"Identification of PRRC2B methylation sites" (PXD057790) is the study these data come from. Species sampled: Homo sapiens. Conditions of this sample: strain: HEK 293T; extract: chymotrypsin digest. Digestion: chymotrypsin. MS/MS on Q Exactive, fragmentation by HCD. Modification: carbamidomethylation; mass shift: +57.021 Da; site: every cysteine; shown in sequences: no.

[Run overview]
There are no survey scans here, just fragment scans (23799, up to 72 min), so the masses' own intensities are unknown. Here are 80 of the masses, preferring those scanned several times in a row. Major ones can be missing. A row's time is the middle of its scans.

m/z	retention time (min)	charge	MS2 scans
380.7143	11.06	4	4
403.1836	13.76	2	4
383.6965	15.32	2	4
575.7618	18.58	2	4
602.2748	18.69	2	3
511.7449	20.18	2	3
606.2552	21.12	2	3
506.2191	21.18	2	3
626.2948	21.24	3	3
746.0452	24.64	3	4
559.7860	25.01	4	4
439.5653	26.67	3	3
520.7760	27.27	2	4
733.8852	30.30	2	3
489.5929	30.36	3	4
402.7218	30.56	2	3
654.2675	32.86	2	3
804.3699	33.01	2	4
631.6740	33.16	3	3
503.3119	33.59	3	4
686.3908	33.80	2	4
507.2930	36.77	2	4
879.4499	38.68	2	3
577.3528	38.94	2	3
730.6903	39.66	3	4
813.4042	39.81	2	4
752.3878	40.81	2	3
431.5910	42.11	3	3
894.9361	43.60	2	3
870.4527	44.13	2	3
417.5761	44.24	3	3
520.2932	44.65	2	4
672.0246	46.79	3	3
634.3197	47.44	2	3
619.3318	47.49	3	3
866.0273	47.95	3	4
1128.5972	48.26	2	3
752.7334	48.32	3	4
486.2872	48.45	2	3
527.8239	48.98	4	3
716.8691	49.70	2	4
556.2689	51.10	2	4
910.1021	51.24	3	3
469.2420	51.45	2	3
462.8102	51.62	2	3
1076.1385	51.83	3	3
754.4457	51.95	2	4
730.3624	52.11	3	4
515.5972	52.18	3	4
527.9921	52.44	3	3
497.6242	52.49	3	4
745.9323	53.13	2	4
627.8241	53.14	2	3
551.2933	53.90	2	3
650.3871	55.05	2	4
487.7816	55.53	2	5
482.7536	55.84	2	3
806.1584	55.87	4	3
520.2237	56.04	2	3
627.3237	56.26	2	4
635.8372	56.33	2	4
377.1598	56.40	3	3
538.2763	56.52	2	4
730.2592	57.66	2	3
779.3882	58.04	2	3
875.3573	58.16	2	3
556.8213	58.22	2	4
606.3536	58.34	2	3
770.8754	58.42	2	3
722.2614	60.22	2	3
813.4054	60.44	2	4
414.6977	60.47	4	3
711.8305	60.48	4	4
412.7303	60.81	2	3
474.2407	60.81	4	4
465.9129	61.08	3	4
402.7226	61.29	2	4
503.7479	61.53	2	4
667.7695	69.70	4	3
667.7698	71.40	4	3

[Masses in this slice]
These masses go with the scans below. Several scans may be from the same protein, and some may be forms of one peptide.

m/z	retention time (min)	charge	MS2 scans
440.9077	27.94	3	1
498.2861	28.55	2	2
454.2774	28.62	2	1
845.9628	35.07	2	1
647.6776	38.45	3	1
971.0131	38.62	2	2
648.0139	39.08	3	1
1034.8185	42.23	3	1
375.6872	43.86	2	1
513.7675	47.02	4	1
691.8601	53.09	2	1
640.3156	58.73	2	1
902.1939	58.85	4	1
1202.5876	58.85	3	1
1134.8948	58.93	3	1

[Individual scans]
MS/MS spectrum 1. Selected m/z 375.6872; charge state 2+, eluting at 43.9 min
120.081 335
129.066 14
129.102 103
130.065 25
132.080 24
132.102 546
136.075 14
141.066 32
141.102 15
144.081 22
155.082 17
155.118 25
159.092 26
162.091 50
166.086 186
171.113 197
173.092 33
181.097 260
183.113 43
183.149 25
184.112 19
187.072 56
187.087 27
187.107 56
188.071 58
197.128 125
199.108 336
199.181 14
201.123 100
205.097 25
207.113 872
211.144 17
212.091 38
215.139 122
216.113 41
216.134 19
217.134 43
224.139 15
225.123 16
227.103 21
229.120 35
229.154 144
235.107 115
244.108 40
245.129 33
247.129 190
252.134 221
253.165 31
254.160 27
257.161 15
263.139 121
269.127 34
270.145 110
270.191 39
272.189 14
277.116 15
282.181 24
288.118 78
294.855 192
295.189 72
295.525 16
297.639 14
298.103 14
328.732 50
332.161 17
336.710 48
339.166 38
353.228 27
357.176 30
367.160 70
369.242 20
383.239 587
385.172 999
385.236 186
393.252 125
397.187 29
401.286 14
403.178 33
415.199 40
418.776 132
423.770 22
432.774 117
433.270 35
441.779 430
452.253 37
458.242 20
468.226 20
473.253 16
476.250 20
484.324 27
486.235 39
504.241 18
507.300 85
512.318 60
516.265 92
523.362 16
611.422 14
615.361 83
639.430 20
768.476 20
Best match: unassigned

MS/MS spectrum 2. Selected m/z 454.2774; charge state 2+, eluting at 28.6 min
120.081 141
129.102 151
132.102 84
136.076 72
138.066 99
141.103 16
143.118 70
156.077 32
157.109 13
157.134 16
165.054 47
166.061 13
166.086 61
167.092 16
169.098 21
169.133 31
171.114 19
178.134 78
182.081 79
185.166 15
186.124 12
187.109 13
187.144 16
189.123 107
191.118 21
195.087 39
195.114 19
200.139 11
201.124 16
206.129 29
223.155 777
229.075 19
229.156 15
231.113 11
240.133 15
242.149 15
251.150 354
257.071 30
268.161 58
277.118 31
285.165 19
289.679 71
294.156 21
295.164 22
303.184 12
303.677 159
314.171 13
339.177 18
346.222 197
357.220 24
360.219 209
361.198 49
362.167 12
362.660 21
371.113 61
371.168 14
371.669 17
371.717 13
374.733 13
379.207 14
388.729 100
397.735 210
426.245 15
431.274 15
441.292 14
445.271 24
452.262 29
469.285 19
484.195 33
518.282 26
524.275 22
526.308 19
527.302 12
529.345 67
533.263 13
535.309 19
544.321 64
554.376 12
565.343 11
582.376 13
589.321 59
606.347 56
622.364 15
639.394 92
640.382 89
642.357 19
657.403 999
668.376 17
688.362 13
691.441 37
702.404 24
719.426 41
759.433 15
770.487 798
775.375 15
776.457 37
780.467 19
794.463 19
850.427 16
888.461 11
Best match: HIQRAIGL (firm)
Source protein: Protein PRRC2B (PRRC2B, Q5JSZ5)
What each peak is:
132.102  y1
189.123  y2
529.345  y5
657.403  y6
770.487  y7
251.150  b2
379.207  b3
535.309  b4
268.161  b4^2
606.347  b5
303.677  b5^2
719.426  b6
360.219  b6^2
776.457  b7
388.729  b7^2
171.114  y2-H2O
640.382  y6-NH3
361.198  b3-H2O
518.282  b4-NH3
589.321  b5-NH3
295.164  b5-NH3^2
702.404  b6-NH3
223.155  a2
445.271  parent-H2O^2
242.149  internal-IQ
285.165  internal-QR
469.285  internal-IQRA

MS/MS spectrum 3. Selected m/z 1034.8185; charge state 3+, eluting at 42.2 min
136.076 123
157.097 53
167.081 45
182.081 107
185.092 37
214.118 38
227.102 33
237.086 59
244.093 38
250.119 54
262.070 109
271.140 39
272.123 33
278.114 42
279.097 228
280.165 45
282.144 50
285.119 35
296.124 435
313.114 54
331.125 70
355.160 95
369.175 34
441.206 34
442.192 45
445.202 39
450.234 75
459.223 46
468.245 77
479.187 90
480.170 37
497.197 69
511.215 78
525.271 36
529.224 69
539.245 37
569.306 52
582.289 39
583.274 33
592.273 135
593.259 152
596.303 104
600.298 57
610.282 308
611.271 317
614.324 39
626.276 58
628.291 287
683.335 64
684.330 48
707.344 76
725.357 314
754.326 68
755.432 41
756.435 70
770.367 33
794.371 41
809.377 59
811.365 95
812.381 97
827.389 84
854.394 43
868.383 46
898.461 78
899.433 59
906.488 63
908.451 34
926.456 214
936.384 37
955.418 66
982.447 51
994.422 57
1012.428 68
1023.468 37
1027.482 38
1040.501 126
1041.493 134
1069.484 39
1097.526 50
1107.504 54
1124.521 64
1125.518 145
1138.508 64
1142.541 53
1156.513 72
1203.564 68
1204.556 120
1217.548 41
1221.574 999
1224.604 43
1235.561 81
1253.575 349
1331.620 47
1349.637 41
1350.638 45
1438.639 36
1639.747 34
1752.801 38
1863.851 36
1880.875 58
Best match: ENSPSLPEQSSPGGAGSGIQPPSSVGASSGVNY at M+1 (firm)
Source protein: Protein PRRC2B (PRRC2B, Q5JSZ5)
What each peak is:
182.081  y1
296.124  y2
539.245  y5
626.276  y6
754.326  y8
1027.482  y11
1124.521  y12
1221.574  y13
1349.637  y14
244.093  b2
331.125  b3
628.291  b6
725.357  b7
854.394  b8
982.447  b9
1069.484  b10
1156.513  b11
1253.575  b12
1438.639  b15
1639.747  b18
1752.801  b19
1880.875  b20
278.114  y2-H2O
279.097  y2-NH3
1107.504  y12-NH3
1203.564  y13-H2O
1204.556  y13-NH3
1331.620  y14-H2O
313.114  b3-H2O
497.197  b5-H2O
610.282  b6-H2O
611.271  b6-NH3
707.344  b7-H2O
1138.508  b11-H2O
1235.561  b12-H2O
1863.851  b20-NH3
600.298  a6
157.097  internal-VG
167.081  internal-SP-H2O
185.092  internal-SP
214.118  internal-VN
227.102  internal-PE
271.140  internal-GVN
272.123  internal-SPS
282.144  internal-PPS
355.160  internal-PEQ
369.175  internal-PPSS
442.192  internal-PEQS
468.245  internal-LPEQ
529.224  internal-PEQSS
136.076  Imm-Y
1125.518  y12+i
1350.638  y14+i

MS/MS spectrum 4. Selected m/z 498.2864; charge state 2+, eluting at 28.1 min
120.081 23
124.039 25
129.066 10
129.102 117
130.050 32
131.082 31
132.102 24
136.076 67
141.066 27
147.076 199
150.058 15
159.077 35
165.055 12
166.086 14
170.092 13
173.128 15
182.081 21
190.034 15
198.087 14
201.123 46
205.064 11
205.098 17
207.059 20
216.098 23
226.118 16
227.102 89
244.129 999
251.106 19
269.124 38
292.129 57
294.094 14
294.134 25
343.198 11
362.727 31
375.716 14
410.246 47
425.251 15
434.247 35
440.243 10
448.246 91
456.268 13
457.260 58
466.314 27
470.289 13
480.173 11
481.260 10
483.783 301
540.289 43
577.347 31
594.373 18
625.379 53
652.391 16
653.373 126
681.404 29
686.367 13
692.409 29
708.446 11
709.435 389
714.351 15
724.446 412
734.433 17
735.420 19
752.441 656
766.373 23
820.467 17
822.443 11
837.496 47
Best match: ASQPRLVPQ (firm)
Source protein: Protein PRRC2B (PRRC2B, Q5JSZ5)
What each peak is:
147.076  y1
244.129  y2
343.198  y3
709.435  y6
837.496  y7
159.077  b2
540.289  b5
653.373  b6
752.441  b7
425.251  b8^2
129.066  y1-H2O
130.050  y1-NH3
226.118  y2-H2O
227.102  y2-NH3
692.409  y6-NH3
820.467  y7-NH3
141.066  b2-H2O
269.124  b3-H2O
734.433  b7-H2O
735.420  b7-NH3
131.082  a2
625.379  a6
724.446  a7
198.087  internal-SQ-H2O
216.098  internal-SQ
466.314  internal-PRLV

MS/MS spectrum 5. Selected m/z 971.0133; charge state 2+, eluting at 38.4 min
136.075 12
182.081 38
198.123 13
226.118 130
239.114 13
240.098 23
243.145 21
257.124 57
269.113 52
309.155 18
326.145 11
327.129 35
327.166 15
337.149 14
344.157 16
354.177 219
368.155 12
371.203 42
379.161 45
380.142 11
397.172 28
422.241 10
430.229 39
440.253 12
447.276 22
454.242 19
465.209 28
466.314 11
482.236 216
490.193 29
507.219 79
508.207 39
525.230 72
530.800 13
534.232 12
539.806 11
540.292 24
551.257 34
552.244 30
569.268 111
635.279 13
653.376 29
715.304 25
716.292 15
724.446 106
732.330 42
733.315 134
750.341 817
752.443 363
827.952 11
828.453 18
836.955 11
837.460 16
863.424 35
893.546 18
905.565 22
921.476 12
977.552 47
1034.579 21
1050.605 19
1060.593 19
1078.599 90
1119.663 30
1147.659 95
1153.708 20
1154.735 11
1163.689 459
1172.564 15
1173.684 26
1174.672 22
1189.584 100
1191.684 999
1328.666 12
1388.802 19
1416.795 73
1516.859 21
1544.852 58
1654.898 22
Relative to scan 4, this peptide measures about 945.45 Da heavier. The peaks in common include scan 4's b5, b6 and b7. Shifted by that mass: scan 4's y2 to 1189.584 (y10 here), y6 to 1654.898 (y14 here).
Best match: ASQPRLVPQTIPQQQSY (firm)
Source protein: Protein PRRC2B (PRRC2B, Q5JSZ5)
What each peak is:
182.081  y1
269.113  y2
397.172  y3
525.230  y4
750.341  y6
863.424  y7
1189.584  y10
1654.898  y14
827.952  y14^2
540.292  b5
653.376  b6
752.443  b7
977.552  b9
1078.599  b10
539.806  b10^2
1191.684  b11
1416.795  b13
1544.852  b14
836.955  b15^2
379.161  y3-H2O
380.142  y3-NH3
507.219  y4-H2O
508.207  y4-NH3
635.279  y5-H2O
732.330  y6-H2O
733.315  y6-NH3
1172.564  y10-NH3
1060.593  b10-H2O
530.800  b10-H2O^2
1173.684  b11-H2O
828.453  b15-NH3^2
724.446  a7
1050.605  a10
1163.689  a11
1388.802  a13
1516.859  a14
198.123  internal-QP-CO
226.118  internal-QP
257.124  internal-QQ
309.155  internal-PQT-H2O
326.145  internal-QQS-H2O
327.166  internal-PQT
344.157  internal-QQS
354.177  internal-PQQ
440.253  internal-PQTI
466.314  internal-PRLV
482.236  internal-PQQQ
569.268  internal-PQQQS
136.075  Imm-Y
837.460  b15^2+i

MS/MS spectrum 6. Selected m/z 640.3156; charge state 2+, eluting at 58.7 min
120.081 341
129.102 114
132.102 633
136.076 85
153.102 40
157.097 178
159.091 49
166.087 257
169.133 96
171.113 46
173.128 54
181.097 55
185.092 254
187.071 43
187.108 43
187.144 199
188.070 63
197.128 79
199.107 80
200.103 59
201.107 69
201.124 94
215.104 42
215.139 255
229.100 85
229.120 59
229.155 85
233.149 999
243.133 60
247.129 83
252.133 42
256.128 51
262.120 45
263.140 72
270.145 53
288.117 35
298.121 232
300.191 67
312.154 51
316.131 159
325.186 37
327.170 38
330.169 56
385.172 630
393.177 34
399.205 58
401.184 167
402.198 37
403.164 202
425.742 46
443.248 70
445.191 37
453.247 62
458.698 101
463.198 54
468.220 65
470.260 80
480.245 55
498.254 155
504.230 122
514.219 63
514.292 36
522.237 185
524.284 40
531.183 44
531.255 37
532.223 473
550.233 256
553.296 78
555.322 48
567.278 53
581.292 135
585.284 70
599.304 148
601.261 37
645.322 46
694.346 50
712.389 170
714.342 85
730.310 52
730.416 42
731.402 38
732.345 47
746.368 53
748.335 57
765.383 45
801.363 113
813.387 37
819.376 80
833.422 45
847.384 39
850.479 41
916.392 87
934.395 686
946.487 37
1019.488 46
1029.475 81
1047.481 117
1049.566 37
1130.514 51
Best match: SPMSFPTADLTL (firm)
Source protein: Protein PRRC2B (PRRC2B, Q5JSZ5)
What each peak is:
132.102  y1
233.149  y2
185.092  b2
316.131  b3
403.164  b4
550.233  b5
748.335  b7
819.376  b8
934.395  b9
1047.481  b10
215.139  y2-H2O
443.248  y4-H2O
514.292  y5-H2O
712.389  y7-H2O
946.487  y9-H2O
298.121  b3-H2O
532.223  b5-H2O
801.363  b8-H2O
916.392  b9-H2O
1029.475  b10-H2O
1130.514  b11-H2O
157.097  a2
522.237  a5
1019.488  a10
171.113  internal-PT-CO
181.097  internal-PT-H2O
187.071  internal-AD
199.107  internal-PT
201.107  internal-PM-CO
201.124  internal-DL-CO
229.100  internal-PM
229.120  internal-DL
252.133  internal-PTA-H2O
270.145  internal-PTA
288.117  internal-TAD
312.154  internal-DLT-H2O
330.169  internal-DLT
385.172  internal-PTAD
463.198  internal-PMSF
498.254  internal-PTADL
599.304  internal-PTADLT
120.081  Imm-F

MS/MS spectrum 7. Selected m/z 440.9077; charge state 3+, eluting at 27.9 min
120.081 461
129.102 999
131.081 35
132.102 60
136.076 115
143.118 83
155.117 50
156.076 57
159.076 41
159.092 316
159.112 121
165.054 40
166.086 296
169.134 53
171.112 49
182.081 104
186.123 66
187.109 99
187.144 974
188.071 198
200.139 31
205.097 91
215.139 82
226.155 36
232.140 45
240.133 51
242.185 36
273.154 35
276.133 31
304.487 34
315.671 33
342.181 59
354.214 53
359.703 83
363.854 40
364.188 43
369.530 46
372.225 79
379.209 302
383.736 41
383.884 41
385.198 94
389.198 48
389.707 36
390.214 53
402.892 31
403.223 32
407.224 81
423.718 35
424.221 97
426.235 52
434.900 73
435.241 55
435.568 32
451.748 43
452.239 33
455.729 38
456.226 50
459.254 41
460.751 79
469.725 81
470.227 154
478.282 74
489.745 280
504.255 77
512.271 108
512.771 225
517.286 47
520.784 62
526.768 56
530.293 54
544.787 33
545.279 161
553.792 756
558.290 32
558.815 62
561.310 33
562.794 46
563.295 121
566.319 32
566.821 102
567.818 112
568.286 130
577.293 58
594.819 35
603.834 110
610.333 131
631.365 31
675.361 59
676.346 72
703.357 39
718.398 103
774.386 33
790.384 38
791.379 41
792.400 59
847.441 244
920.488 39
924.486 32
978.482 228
Best match: TLKMESARKAW (firm)
Source protein: Protein PRRC2B (PRRC2B, Q5JSZ5)
What each peak is:
205.097  y1
276.133  y2
631.365  y5
718.398  y6
359.703  y6^2
847.441  y7
424.221  y7^2
978.482  y8
489.745  y8^2
553.792  y9^2
369.530  y9^3
610.333  y10^2
407.224  y10^3
215.139  b2
558.815  b10^2
544.787  y9-H2O^2
545.279  y9-NH3^2
187.144  a2
434.900  parent-H2O^3
159.092  Imm-W

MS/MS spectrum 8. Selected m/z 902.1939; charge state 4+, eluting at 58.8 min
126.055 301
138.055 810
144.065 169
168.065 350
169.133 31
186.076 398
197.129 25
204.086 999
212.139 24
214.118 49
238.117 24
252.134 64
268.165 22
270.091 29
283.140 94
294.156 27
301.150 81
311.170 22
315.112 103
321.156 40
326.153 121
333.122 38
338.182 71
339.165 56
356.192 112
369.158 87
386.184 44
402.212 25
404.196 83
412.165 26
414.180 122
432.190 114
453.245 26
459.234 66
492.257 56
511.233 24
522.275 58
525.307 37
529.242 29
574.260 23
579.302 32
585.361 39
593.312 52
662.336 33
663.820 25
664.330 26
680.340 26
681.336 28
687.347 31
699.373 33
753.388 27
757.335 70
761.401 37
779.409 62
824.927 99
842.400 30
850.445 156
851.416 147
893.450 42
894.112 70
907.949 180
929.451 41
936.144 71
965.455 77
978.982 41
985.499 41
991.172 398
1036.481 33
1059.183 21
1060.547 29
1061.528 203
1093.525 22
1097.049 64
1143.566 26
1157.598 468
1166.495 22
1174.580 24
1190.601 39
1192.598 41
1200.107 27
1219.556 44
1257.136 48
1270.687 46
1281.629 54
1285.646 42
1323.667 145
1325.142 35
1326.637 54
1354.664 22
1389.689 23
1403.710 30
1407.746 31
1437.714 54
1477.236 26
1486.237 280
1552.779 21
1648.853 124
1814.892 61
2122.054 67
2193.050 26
Best match: GGVSMPPMPVASVAPSASMPGSHLPPLYLDGHVF plus O-linked sugar of composition HexNAc1 (+203.079 Da), site not determined (good)
Source protein: Protein PRRC2B (PRRC2B, Q5JSZ5)
What each peak is:
402.212  y3
459.234  y4
574.260  y5
687.347  y6
1060.547  y9
1157.598  y10
579.302  y10^2
1270.687  y11
1407.746  y12
1648.853  y15
824.927  y15^2
2122.054  y20
1061.528  y20^2
2193.050  y21
1097.049  y21^2
850.445  y25^3
1323.667  y26^2
1437.714  y28^2
1486.237  y29^2
991.172  y29^3
214.118  b3
301.150  b4
432.190  b5
529.242  b6
757.335  b8
1281.629  b14
1477.236  y29-H2O^2
283.140  b4-H2O
414.180  b5-H2O
511.233  b6-H2O
1093.525  b12-H2O
1192.598  b13-H2O
404.196  a5
138.055  HexNAc fragment oxonium
144.065  HexNAc fragment oxonium
168.065  HexNAc-2H2O oxonium
186.076  HexNAc-H2O oxonium
204.086  HexNAc oxonium
851.416  Y0^4
169.133  internal-PV-CO
197.129  internal-PV
268.165  internal-PVA
294.156  internal-GHV
326.153  internal-MPP
338.182  internal-SHL
492.257  internal-PGSHL
522.275  internal-PPMPV
593.312  internal-PPMPVA
699.373  internal-PPLYLD

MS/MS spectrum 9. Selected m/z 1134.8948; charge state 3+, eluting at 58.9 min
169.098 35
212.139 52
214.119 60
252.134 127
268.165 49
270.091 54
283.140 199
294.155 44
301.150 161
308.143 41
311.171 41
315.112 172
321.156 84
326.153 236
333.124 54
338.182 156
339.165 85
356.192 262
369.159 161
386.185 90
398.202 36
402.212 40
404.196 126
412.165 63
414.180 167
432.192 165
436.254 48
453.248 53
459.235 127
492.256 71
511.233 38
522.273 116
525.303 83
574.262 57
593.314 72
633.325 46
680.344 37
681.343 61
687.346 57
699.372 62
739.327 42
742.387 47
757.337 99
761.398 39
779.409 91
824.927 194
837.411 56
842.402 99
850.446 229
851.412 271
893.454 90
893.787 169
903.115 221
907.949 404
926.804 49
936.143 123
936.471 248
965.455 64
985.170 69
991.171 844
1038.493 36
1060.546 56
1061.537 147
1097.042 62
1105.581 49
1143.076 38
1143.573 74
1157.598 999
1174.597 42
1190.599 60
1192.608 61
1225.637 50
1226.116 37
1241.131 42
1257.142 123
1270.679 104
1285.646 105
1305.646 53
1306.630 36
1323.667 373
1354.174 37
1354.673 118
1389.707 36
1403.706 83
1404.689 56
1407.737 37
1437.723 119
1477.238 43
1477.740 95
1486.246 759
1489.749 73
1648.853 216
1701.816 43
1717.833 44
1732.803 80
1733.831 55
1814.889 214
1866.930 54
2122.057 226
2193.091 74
Best match: GGVSMPPMPVASVAPSASMPGSHLPPLYLDGHVF (firm)
Source protein: Protein PRRC2B (PRRC2B, Q5JSZ5)
What each peak is:
402.212  y3
459.235  y4
574.262  y5
687.346  y6
1060.546  y9
1157.598  y10
1270.679  y11
1407.737  y12
1648.853  y15
824.927  y15^2
1866.930  y17
2122.057  y20
1061.537  y20^2
2193.091  y21
1097.042  y21^2
1323.667  y26^2
1437.723  y28^2
1486.246  y29^2
214.119  b3
301.150  b4
432.192  b5
757.337  b8
1477.238  y29-H2O^2
283.140  b4-H2O
414.180  b5-H2O
511.233  b6-H2O
739.327  b8-H2O
404.196  a5
268.165  internal-PVA
294.155  internal-GHV
326.153  internal-MPP
338.182  internal-SHL
492.256  internal-PGSHL
522.273  internal-PPMPV
525.303  internal-PVASVA
593.314  internal-PPMPVA
699.372  internal-PPLYLD
1477.740  y29-H2O^2+i

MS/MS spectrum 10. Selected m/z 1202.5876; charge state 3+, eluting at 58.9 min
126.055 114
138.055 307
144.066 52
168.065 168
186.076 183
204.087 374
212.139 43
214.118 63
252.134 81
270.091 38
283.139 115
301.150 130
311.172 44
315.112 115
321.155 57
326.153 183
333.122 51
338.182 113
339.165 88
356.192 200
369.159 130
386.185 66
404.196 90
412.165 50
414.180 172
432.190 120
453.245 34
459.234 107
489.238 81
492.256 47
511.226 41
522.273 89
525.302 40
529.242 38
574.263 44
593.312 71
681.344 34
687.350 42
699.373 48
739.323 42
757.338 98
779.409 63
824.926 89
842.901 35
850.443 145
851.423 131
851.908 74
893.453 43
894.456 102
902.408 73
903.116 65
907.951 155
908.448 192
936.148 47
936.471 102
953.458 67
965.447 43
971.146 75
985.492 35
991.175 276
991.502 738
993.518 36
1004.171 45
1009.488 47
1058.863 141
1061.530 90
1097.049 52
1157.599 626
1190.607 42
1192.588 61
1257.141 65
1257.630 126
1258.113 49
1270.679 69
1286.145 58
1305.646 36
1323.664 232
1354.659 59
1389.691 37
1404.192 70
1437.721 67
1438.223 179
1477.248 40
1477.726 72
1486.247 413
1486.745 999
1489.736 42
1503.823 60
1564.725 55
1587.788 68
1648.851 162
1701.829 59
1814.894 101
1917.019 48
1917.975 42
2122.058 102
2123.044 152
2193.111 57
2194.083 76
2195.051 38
Best match: GGVSMPPMPVASVAPSASMPGSHLPPLYLDGHVF with O-linked sugar of composition HexNAc1 (+203.079 Da) (unlocalised) (good)
Source protein: Protein PRRC2B (PRRC2B, Q5JSZ5)
What each peak is:
459.234  y4
574.263  y5
687.350  y6
1157.599  y10
1270.679  y11
1648.851  y15
824.926  y15^2
2122.058  y20
1061.530  y20^2
2193.111  y21
1097.049  y21^2
1323.664  y26^2
1437.721  y28^2
1486.247  y29^2
214.118  b3
301.150  b4
432.190  b5
529.242  b6
757.338  b8
953.458  b10
1477.248  y29-H2O^2
283.139  b4-H2O
414.180  b5-H2O
511.226  b6-H2O
739.323  b8-H2O
1192.588  b13-H2O
404.196  a5
138.055  HexNAc fragment oxonium
144.066  HexNAc fragment oxonium
168.065  HexNAc-2H2O oxonium
186.076  HexNAc-H2O oxonium
204.087  HexNAc oxonium
1701.829  Y0^2
326.153  internal-MPP
338.182  internal-SHL
492.256  internal-PGSHL
522.273  internal-PPMPV
525.302  internal-PVASVA
593.312  internal-PPMPVA
699.373  internal-PPLYLD
1438.223  y28^2+i
1486.745  y29^2+i
2123.044  y20+i

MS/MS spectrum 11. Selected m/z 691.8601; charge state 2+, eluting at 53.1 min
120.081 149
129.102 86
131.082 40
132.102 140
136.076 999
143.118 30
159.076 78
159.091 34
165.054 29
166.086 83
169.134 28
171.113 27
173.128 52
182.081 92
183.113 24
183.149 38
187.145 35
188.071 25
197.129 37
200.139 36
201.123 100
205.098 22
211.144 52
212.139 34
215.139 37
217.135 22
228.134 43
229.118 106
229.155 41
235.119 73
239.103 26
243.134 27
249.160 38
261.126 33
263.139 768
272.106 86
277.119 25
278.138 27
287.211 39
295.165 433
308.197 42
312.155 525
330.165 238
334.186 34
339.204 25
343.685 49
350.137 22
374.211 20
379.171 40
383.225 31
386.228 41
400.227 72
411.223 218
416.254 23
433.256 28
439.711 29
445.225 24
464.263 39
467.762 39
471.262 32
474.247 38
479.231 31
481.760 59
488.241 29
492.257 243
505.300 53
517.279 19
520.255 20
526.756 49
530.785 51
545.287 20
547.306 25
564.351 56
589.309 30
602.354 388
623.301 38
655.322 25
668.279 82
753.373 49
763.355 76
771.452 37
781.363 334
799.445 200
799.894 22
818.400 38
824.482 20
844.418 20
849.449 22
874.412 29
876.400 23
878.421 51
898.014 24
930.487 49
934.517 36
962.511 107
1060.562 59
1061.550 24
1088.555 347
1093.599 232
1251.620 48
Best match: ASMPGSHLPPLYL (firm)
Source protein: Protein PRRC2B (PRRC2B, Q5JSZ5)
What each peak is:
132.102  y1
295.165  y2
505.300  y4
602.354  y5
1093.599  y10
547.306  y10^2
159.076  b2
668.279  b7
781.363  b8
878.421  b9
439.711  b9^2
488.241  b10^2
1088.555  b11
1251.620  b12
272.106  b3-H2O
763.355  b8-H2O
479.231  b10-H2O^2
131.082  a2
753.373  a8
1060.562  a11
308.197  internal-LPP
379.171  internal-PGSH
471.262  internal-PPLY
492.257  internal-PGSHL
589.309  internal-PGSHLP
136.076  Imm-Y

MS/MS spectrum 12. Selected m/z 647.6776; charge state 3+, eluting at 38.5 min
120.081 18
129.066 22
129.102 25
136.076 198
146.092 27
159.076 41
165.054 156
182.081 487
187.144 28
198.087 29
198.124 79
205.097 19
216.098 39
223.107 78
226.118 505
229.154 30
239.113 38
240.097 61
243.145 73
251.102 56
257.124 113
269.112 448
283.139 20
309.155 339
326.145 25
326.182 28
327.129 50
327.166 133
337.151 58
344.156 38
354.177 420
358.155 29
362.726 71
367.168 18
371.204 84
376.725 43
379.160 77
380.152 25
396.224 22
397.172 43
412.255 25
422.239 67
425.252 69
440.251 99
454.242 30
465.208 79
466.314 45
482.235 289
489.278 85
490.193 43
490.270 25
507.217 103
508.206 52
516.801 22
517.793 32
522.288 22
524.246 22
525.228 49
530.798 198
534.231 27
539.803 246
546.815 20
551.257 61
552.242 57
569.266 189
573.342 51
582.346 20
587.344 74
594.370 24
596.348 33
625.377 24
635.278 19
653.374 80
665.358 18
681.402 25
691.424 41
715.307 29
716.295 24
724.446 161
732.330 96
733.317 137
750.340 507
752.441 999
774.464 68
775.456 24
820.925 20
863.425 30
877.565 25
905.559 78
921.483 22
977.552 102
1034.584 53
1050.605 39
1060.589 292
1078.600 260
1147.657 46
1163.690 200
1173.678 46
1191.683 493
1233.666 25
Same neutral mass as scan 5, in a different charge state and at about the same time. The peaks in common include that scan's b10^2, b11, y1, y2, y3, y4, y6 and y7.
Best match: ASQPRLVPQTIPQQQSY (firm)
Source protein: Protein PRRC2B (PRRC2B, Q5JSZ5)
What each peak is:
182.081  y1
269.112  y2
397.172  y3
525.228  y4
750.340  y6
863.425  y7
159.076  b2
653.374  b6
752.441  b7
376.725  b7^2
425.252  b8^2
977.552  b9
489.278  b9^2
1078.600  b10
539.803  b10^2
1191.683  b11
596.348  b11^2
251.102  y2-H2O
379.160  y3-H2O
507.217  y4-H2O
508.206  y4-NH3
635.278  y5-H2O
732.330  y6-H2O
733.317  y6-NH3
1060.589  b10-H2O
530.798  b10-H2O^2
1173.678  b11-H2O
587.344  b11-H2O^2
625.377  a6
724.446  a7
1050.605  a10
1163.690  a11
198.087  internal-SQ-H2O
198.124  internal-QP-CO
216.098  internal-SQ
226.118  internal-QP
257.124  internal-QQ
309.155  internal-PQT-H2O
326.145  internal-QQS-H2O
327.166  internal-PQT
344.156  internal-QQS
354.177  internal-PQQ
440.251  internal-PQTI
466.314  internal-PRLV
482.235  internal-PQQQ
569.266  internal-PQQQS
665.358  internal-PQTIPQ
691.424  internal-PRLVPQ
136.076  Imm-Y

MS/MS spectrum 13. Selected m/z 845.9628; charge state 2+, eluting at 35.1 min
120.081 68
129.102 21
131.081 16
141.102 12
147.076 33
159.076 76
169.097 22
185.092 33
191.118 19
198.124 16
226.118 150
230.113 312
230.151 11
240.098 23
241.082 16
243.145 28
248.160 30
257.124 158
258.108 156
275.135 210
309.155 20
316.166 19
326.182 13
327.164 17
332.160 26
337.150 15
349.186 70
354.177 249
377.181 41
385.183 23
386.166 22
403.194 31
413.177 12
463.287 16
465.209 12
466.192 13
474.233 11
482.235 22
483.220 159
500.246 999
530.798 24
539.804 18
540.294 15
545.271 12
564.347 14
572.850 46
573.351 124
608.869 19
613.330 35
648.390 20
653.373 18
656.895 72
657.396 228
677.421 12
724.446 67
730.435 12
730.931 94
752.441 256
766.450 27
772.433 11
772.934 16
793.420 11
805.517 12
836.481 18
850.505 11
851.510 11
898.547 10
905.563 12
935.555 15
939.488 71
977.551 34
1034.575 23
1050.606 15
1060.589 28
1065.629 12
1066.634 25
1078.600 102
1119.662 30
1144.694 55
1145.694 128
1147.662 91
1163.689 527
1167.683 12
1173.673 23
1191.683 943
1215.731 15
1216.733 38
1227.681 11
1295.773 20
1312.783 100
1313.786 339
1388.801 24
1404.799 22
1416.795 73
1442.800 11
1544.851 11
Against scan 12, this peptide measures about 250.10 Da lighter. Shared peaks include scan 12's b2, b6, b7, b9, b10, b10^2 and b11. Shifted by that mass: scan 12's y3 to 147.076 (y1 here), y4 to 275.135 (y2 here), y6 to 500.246 (y4 here), y7 to 613.330 (y5 here).
Best match: ASQPRLVPQTIPQQQ (firm)
Source protein: Protein PRRC2B (PRRC2B, Q5JSZ5)
What each peak is:
147.076  y1
275.135  y2
403.194  y3
500.246  y4
613.330  y5
939.488  y8
1404.799  y12
159.076  b2
540.294  b5
653.373  b6
752.441  b7
977.551  b9
1078.600  b10
539.804  b10^2
1191.683  b11
1416.795  b13
1544.851  b14
772.934  b14^2
257.124  y2-H2O
258.108  y2-NH3
385.183  y3-H2O
386.166  y3-NH3
482.235  y4-H2O
483.220  y4-NH3
1060.589  b10-H2O
530.798  b10-H2O^2
1173.673  b11-H2O
131.081  a2
724.446  a7
1050.606  a10
1163.689  a11
1388.801  a13
198.124  internal-QP-CO
226.118  internal-QP
230.113  internal-QT
309.155  internal-PQT-H2O
327.164  internal-PQT
354.177  internal-PQQ

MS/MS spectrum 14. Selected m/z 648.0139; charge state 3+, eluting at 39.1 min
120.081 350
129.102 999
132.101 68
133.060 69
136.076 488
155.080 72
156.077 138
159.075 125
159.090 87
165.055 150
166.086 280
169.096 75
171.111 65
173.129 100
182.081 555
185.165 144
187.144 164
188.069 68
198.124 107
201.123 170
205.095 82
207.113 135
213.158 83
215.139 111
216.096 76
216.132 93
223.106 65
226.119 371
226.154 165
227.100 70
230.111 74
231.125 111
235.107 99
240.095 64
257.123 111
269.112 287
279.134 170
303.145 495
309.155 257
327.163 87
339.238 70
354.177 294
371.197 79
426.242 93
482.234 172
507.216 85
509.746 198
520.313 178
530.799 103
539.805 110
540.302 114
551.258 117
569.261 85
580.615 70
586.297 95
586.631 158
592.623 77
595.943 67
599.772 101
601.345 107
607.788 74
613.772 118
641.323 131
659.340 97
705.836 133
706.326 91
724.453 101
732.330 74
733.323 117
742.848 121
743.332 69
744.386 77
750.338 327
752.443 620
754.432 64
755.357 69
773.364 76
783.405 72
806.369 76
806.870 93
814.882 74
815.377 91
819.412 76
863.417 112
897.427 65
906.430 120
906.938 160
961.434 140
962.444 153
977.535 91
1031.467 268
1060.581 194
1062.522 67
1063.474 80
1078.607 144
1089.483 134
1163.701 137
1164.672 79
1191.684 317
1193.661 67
Best match: ASQPRLVPQTIPQQQSY at M+1 (good)
Source protein: Protein PRRC2B (PRRC2B, Q5JSZ5)
What each peak is:
182.081  y1
269.112  y2
750.338  y6
863.417  y7
159.075  b2
752.443  b7
977.535  b9
1078.607  b10
539.805  b10^2
1191.684  b11
507.216  y4-H2O
732.330  y6-H2O
733.323  y6-NH3
1060.581  b10-H2O
530.799  b10-H2O^2
309.155  internal-PQT-H2O
327.163  internal-PQT
354.177  internal-PQQ
482.234  internal-PQQQ
136.076  Imm-Y
540.302  b10^2+i

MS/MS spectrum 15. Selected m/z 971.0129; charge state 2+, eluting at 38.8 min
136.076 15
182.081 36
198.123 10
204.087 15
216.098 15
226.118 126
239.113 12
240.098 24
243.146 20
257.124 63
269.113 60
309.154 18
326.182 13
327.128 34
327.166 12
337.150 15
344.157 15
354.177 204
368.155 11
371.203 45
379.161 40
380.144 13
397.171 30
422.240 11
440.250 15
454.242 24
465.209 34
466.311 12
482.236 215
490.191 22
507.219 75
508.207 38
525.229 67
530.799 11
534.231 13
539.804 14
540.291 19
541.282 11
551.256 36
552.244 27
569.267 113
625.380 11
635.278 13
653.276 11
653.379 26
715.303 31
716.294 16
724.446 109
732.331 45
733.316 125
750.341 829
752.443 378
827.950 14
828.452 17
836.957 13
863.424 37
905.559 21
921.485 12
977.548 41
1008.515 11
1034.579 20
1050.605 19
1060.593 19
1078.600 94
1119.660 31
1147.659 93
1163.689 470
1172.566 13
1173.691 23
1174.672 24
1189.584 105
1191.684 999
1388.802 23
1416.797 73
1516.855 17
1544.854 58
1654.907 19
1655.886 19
Same neutral mass as scan 12, in a different charge state and at about the same time. Shared peaks include that scan's b10^2, b11, y1, y2, y3, y4, y6 and y7.
Best match: ASQPRLVPQTIPQQQSY (firm)
Source protein: Protein PRRC2B (PRRC2B, Q5JSZ5)
What each peak is:
182.081  y1
269.113  y2
397.171  y3
525.229  y4
750.341  y6
863.424  y7
1189.584  y10
1654.907  y14
827.950  y14^2
540.291  b5
653.379  b6
752.443  b7
977.548  b9
1078.600  b10
539.804  b10^2
1191.684  b11
1416.797  b13
1544.854  b14
836.957  b15^2
379.161  y3-H2O
380.144  y3-NH3
507.219  y4-H2O
508.207  y4-NH3
635.278  y5-H2O
732.331  y6-H2O
733.316  y6-NH3
1172.566  y10-NH3
1060.593  b10-H2O
530.799  b10-H2O^2
1655.886  b15-NH3
828.452  b15-NH3^2
625.380  a6
724.446  a7
1050.605  a10
1163.689  a11
1388.802  a13
1516.855  a14
198.123  internal-QP-CO
216.098  internal-SQ
226.118  internal-QP
257.124  internal-QQ
309.154  internal-PQT-H2O
327.166  internal-PQT
344.157  internal-QQS
354.177  internal-PQQ
440.250  internal-PQTI
466.311  internal-PRLV
482.236  internal-PQQQ
569.267  internal-PQQQS
136.076  Imm-Y

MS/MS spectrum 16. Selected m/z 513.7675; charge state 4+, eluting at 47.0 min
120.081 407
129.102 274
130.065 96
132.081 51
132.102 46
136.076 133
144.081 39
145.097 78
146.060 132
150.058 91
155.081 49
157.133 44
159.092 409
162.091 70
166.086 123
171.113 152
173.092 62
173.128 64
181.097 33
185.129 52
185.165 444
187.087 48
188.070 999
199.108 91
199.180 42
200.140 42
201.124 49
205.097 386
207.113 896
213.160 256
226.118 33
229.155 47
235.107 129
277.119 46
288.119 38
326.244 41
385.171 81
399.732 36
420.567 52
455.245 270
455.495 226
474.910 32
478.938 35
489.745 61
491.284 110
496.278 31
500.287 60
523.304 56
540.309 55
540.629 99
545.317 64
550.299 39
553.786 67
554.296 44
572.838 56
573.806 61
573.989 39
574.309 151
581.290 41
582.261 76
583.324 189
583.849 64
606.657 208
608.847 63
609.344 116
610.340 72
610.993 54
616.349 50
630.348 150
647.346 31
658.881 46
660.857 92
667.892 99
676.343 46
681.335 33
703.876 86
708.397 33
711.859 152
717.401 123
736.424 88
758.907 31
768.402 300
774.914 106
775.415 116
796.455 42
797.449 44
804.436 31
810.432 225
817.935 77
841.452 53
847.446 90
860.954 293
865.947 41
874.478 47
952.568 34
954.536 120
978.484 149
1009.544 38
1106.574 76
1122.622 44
Against scan 7, the neutral mass is about 731.34 Da heavier. Recurring here: scan 7's y1, y7, y8, y8^2, y9^2 and y10^2.
Best match: SFPTADLTLKMESARKAW (good)
Source protein: Protein PRRC2B (PRRC2B, Q5JSZ5)
What each peak is:
205.097  y1
847.446  y7
978.484  y8
489.745  y8^2
1106.574  y9
553.786  y9^2
610.340  y10^2
660.857  y11^2
717.401  y12^2
774.914  y13^2
810.432  y14^2
540.629  y14^3
860.954  y15^2
574.309  y15^3
606.657  y16^3
455.245  y16^4
235.107  b2
187.087  y1-H2O
708.397  y12-H2O^2
207.113  a2
288.119  internal-TAD
385.171  internal-PTAD
120.081  Imm-F
159.092  Imm-W
455.495  y16^4+i
775.415  y13^2+i

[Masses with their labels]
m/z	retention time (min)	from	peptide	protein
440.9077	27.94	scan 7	TLKMESARKAW	PRRC2B
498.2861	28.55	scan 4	ASQPRLVPQ	PRRC2B
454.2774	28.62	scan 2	HIQRAIGL	PRRC2B
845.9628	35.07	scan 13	ASQPRLVPQTIPQQQ	PRRC2B
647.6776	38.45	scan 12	ASQPRLVPQTIPQQQSY	PRRC2B
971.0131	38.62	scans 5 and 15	ASQPRLVPQTIPQQQSY	PRRC2B
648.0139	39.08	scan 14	ASQPRLVPQTIPQQQSY at M+1	PRRC2B
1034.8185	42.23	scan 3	ENSPSLPEQSSPGGAGSGIQPPSSVGASSGVNY at M+1	PRRC2B
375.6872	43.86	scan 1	unknown	-
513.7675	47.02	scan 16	SFPTADLTLKMESARKAW	PRRC2B
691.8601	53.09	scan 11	ASMPGSHLPPLYL	PRRC2B
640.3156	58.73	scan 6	SPMSFPTADLTL	PRRC2B
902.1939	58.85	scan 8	GGVSMPPMPVASVAPSASMPGSHLPPLYLDGHVF, carrying O-linked sugar of composition HexNAc1 (+203.079 Da) at an undetermined site	PRRC2B
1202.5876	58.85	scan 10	GGVSMPPMPVASVAPSASMPGSHLPPLYLDGHVF with O-linked sugar of composition HexNAc1 (+203.079 Da); the site is not settled	PRRC2B
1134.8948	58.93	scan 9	GGVSMPPMPVASVAPSASMPGSHLPPLYLDGHVF	PRRC2B

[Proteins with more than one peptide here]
- Scans 2, 3, 4, 5, 6, 7, 8, 9, 10, 11, 12, 13, 14, 15 and 16: 10 peptides of Protein PRRC2B (PRRC2B, Q5JSZ5). These scans cover residues 1835-1896 and 1900-1950 of its 2229 residues.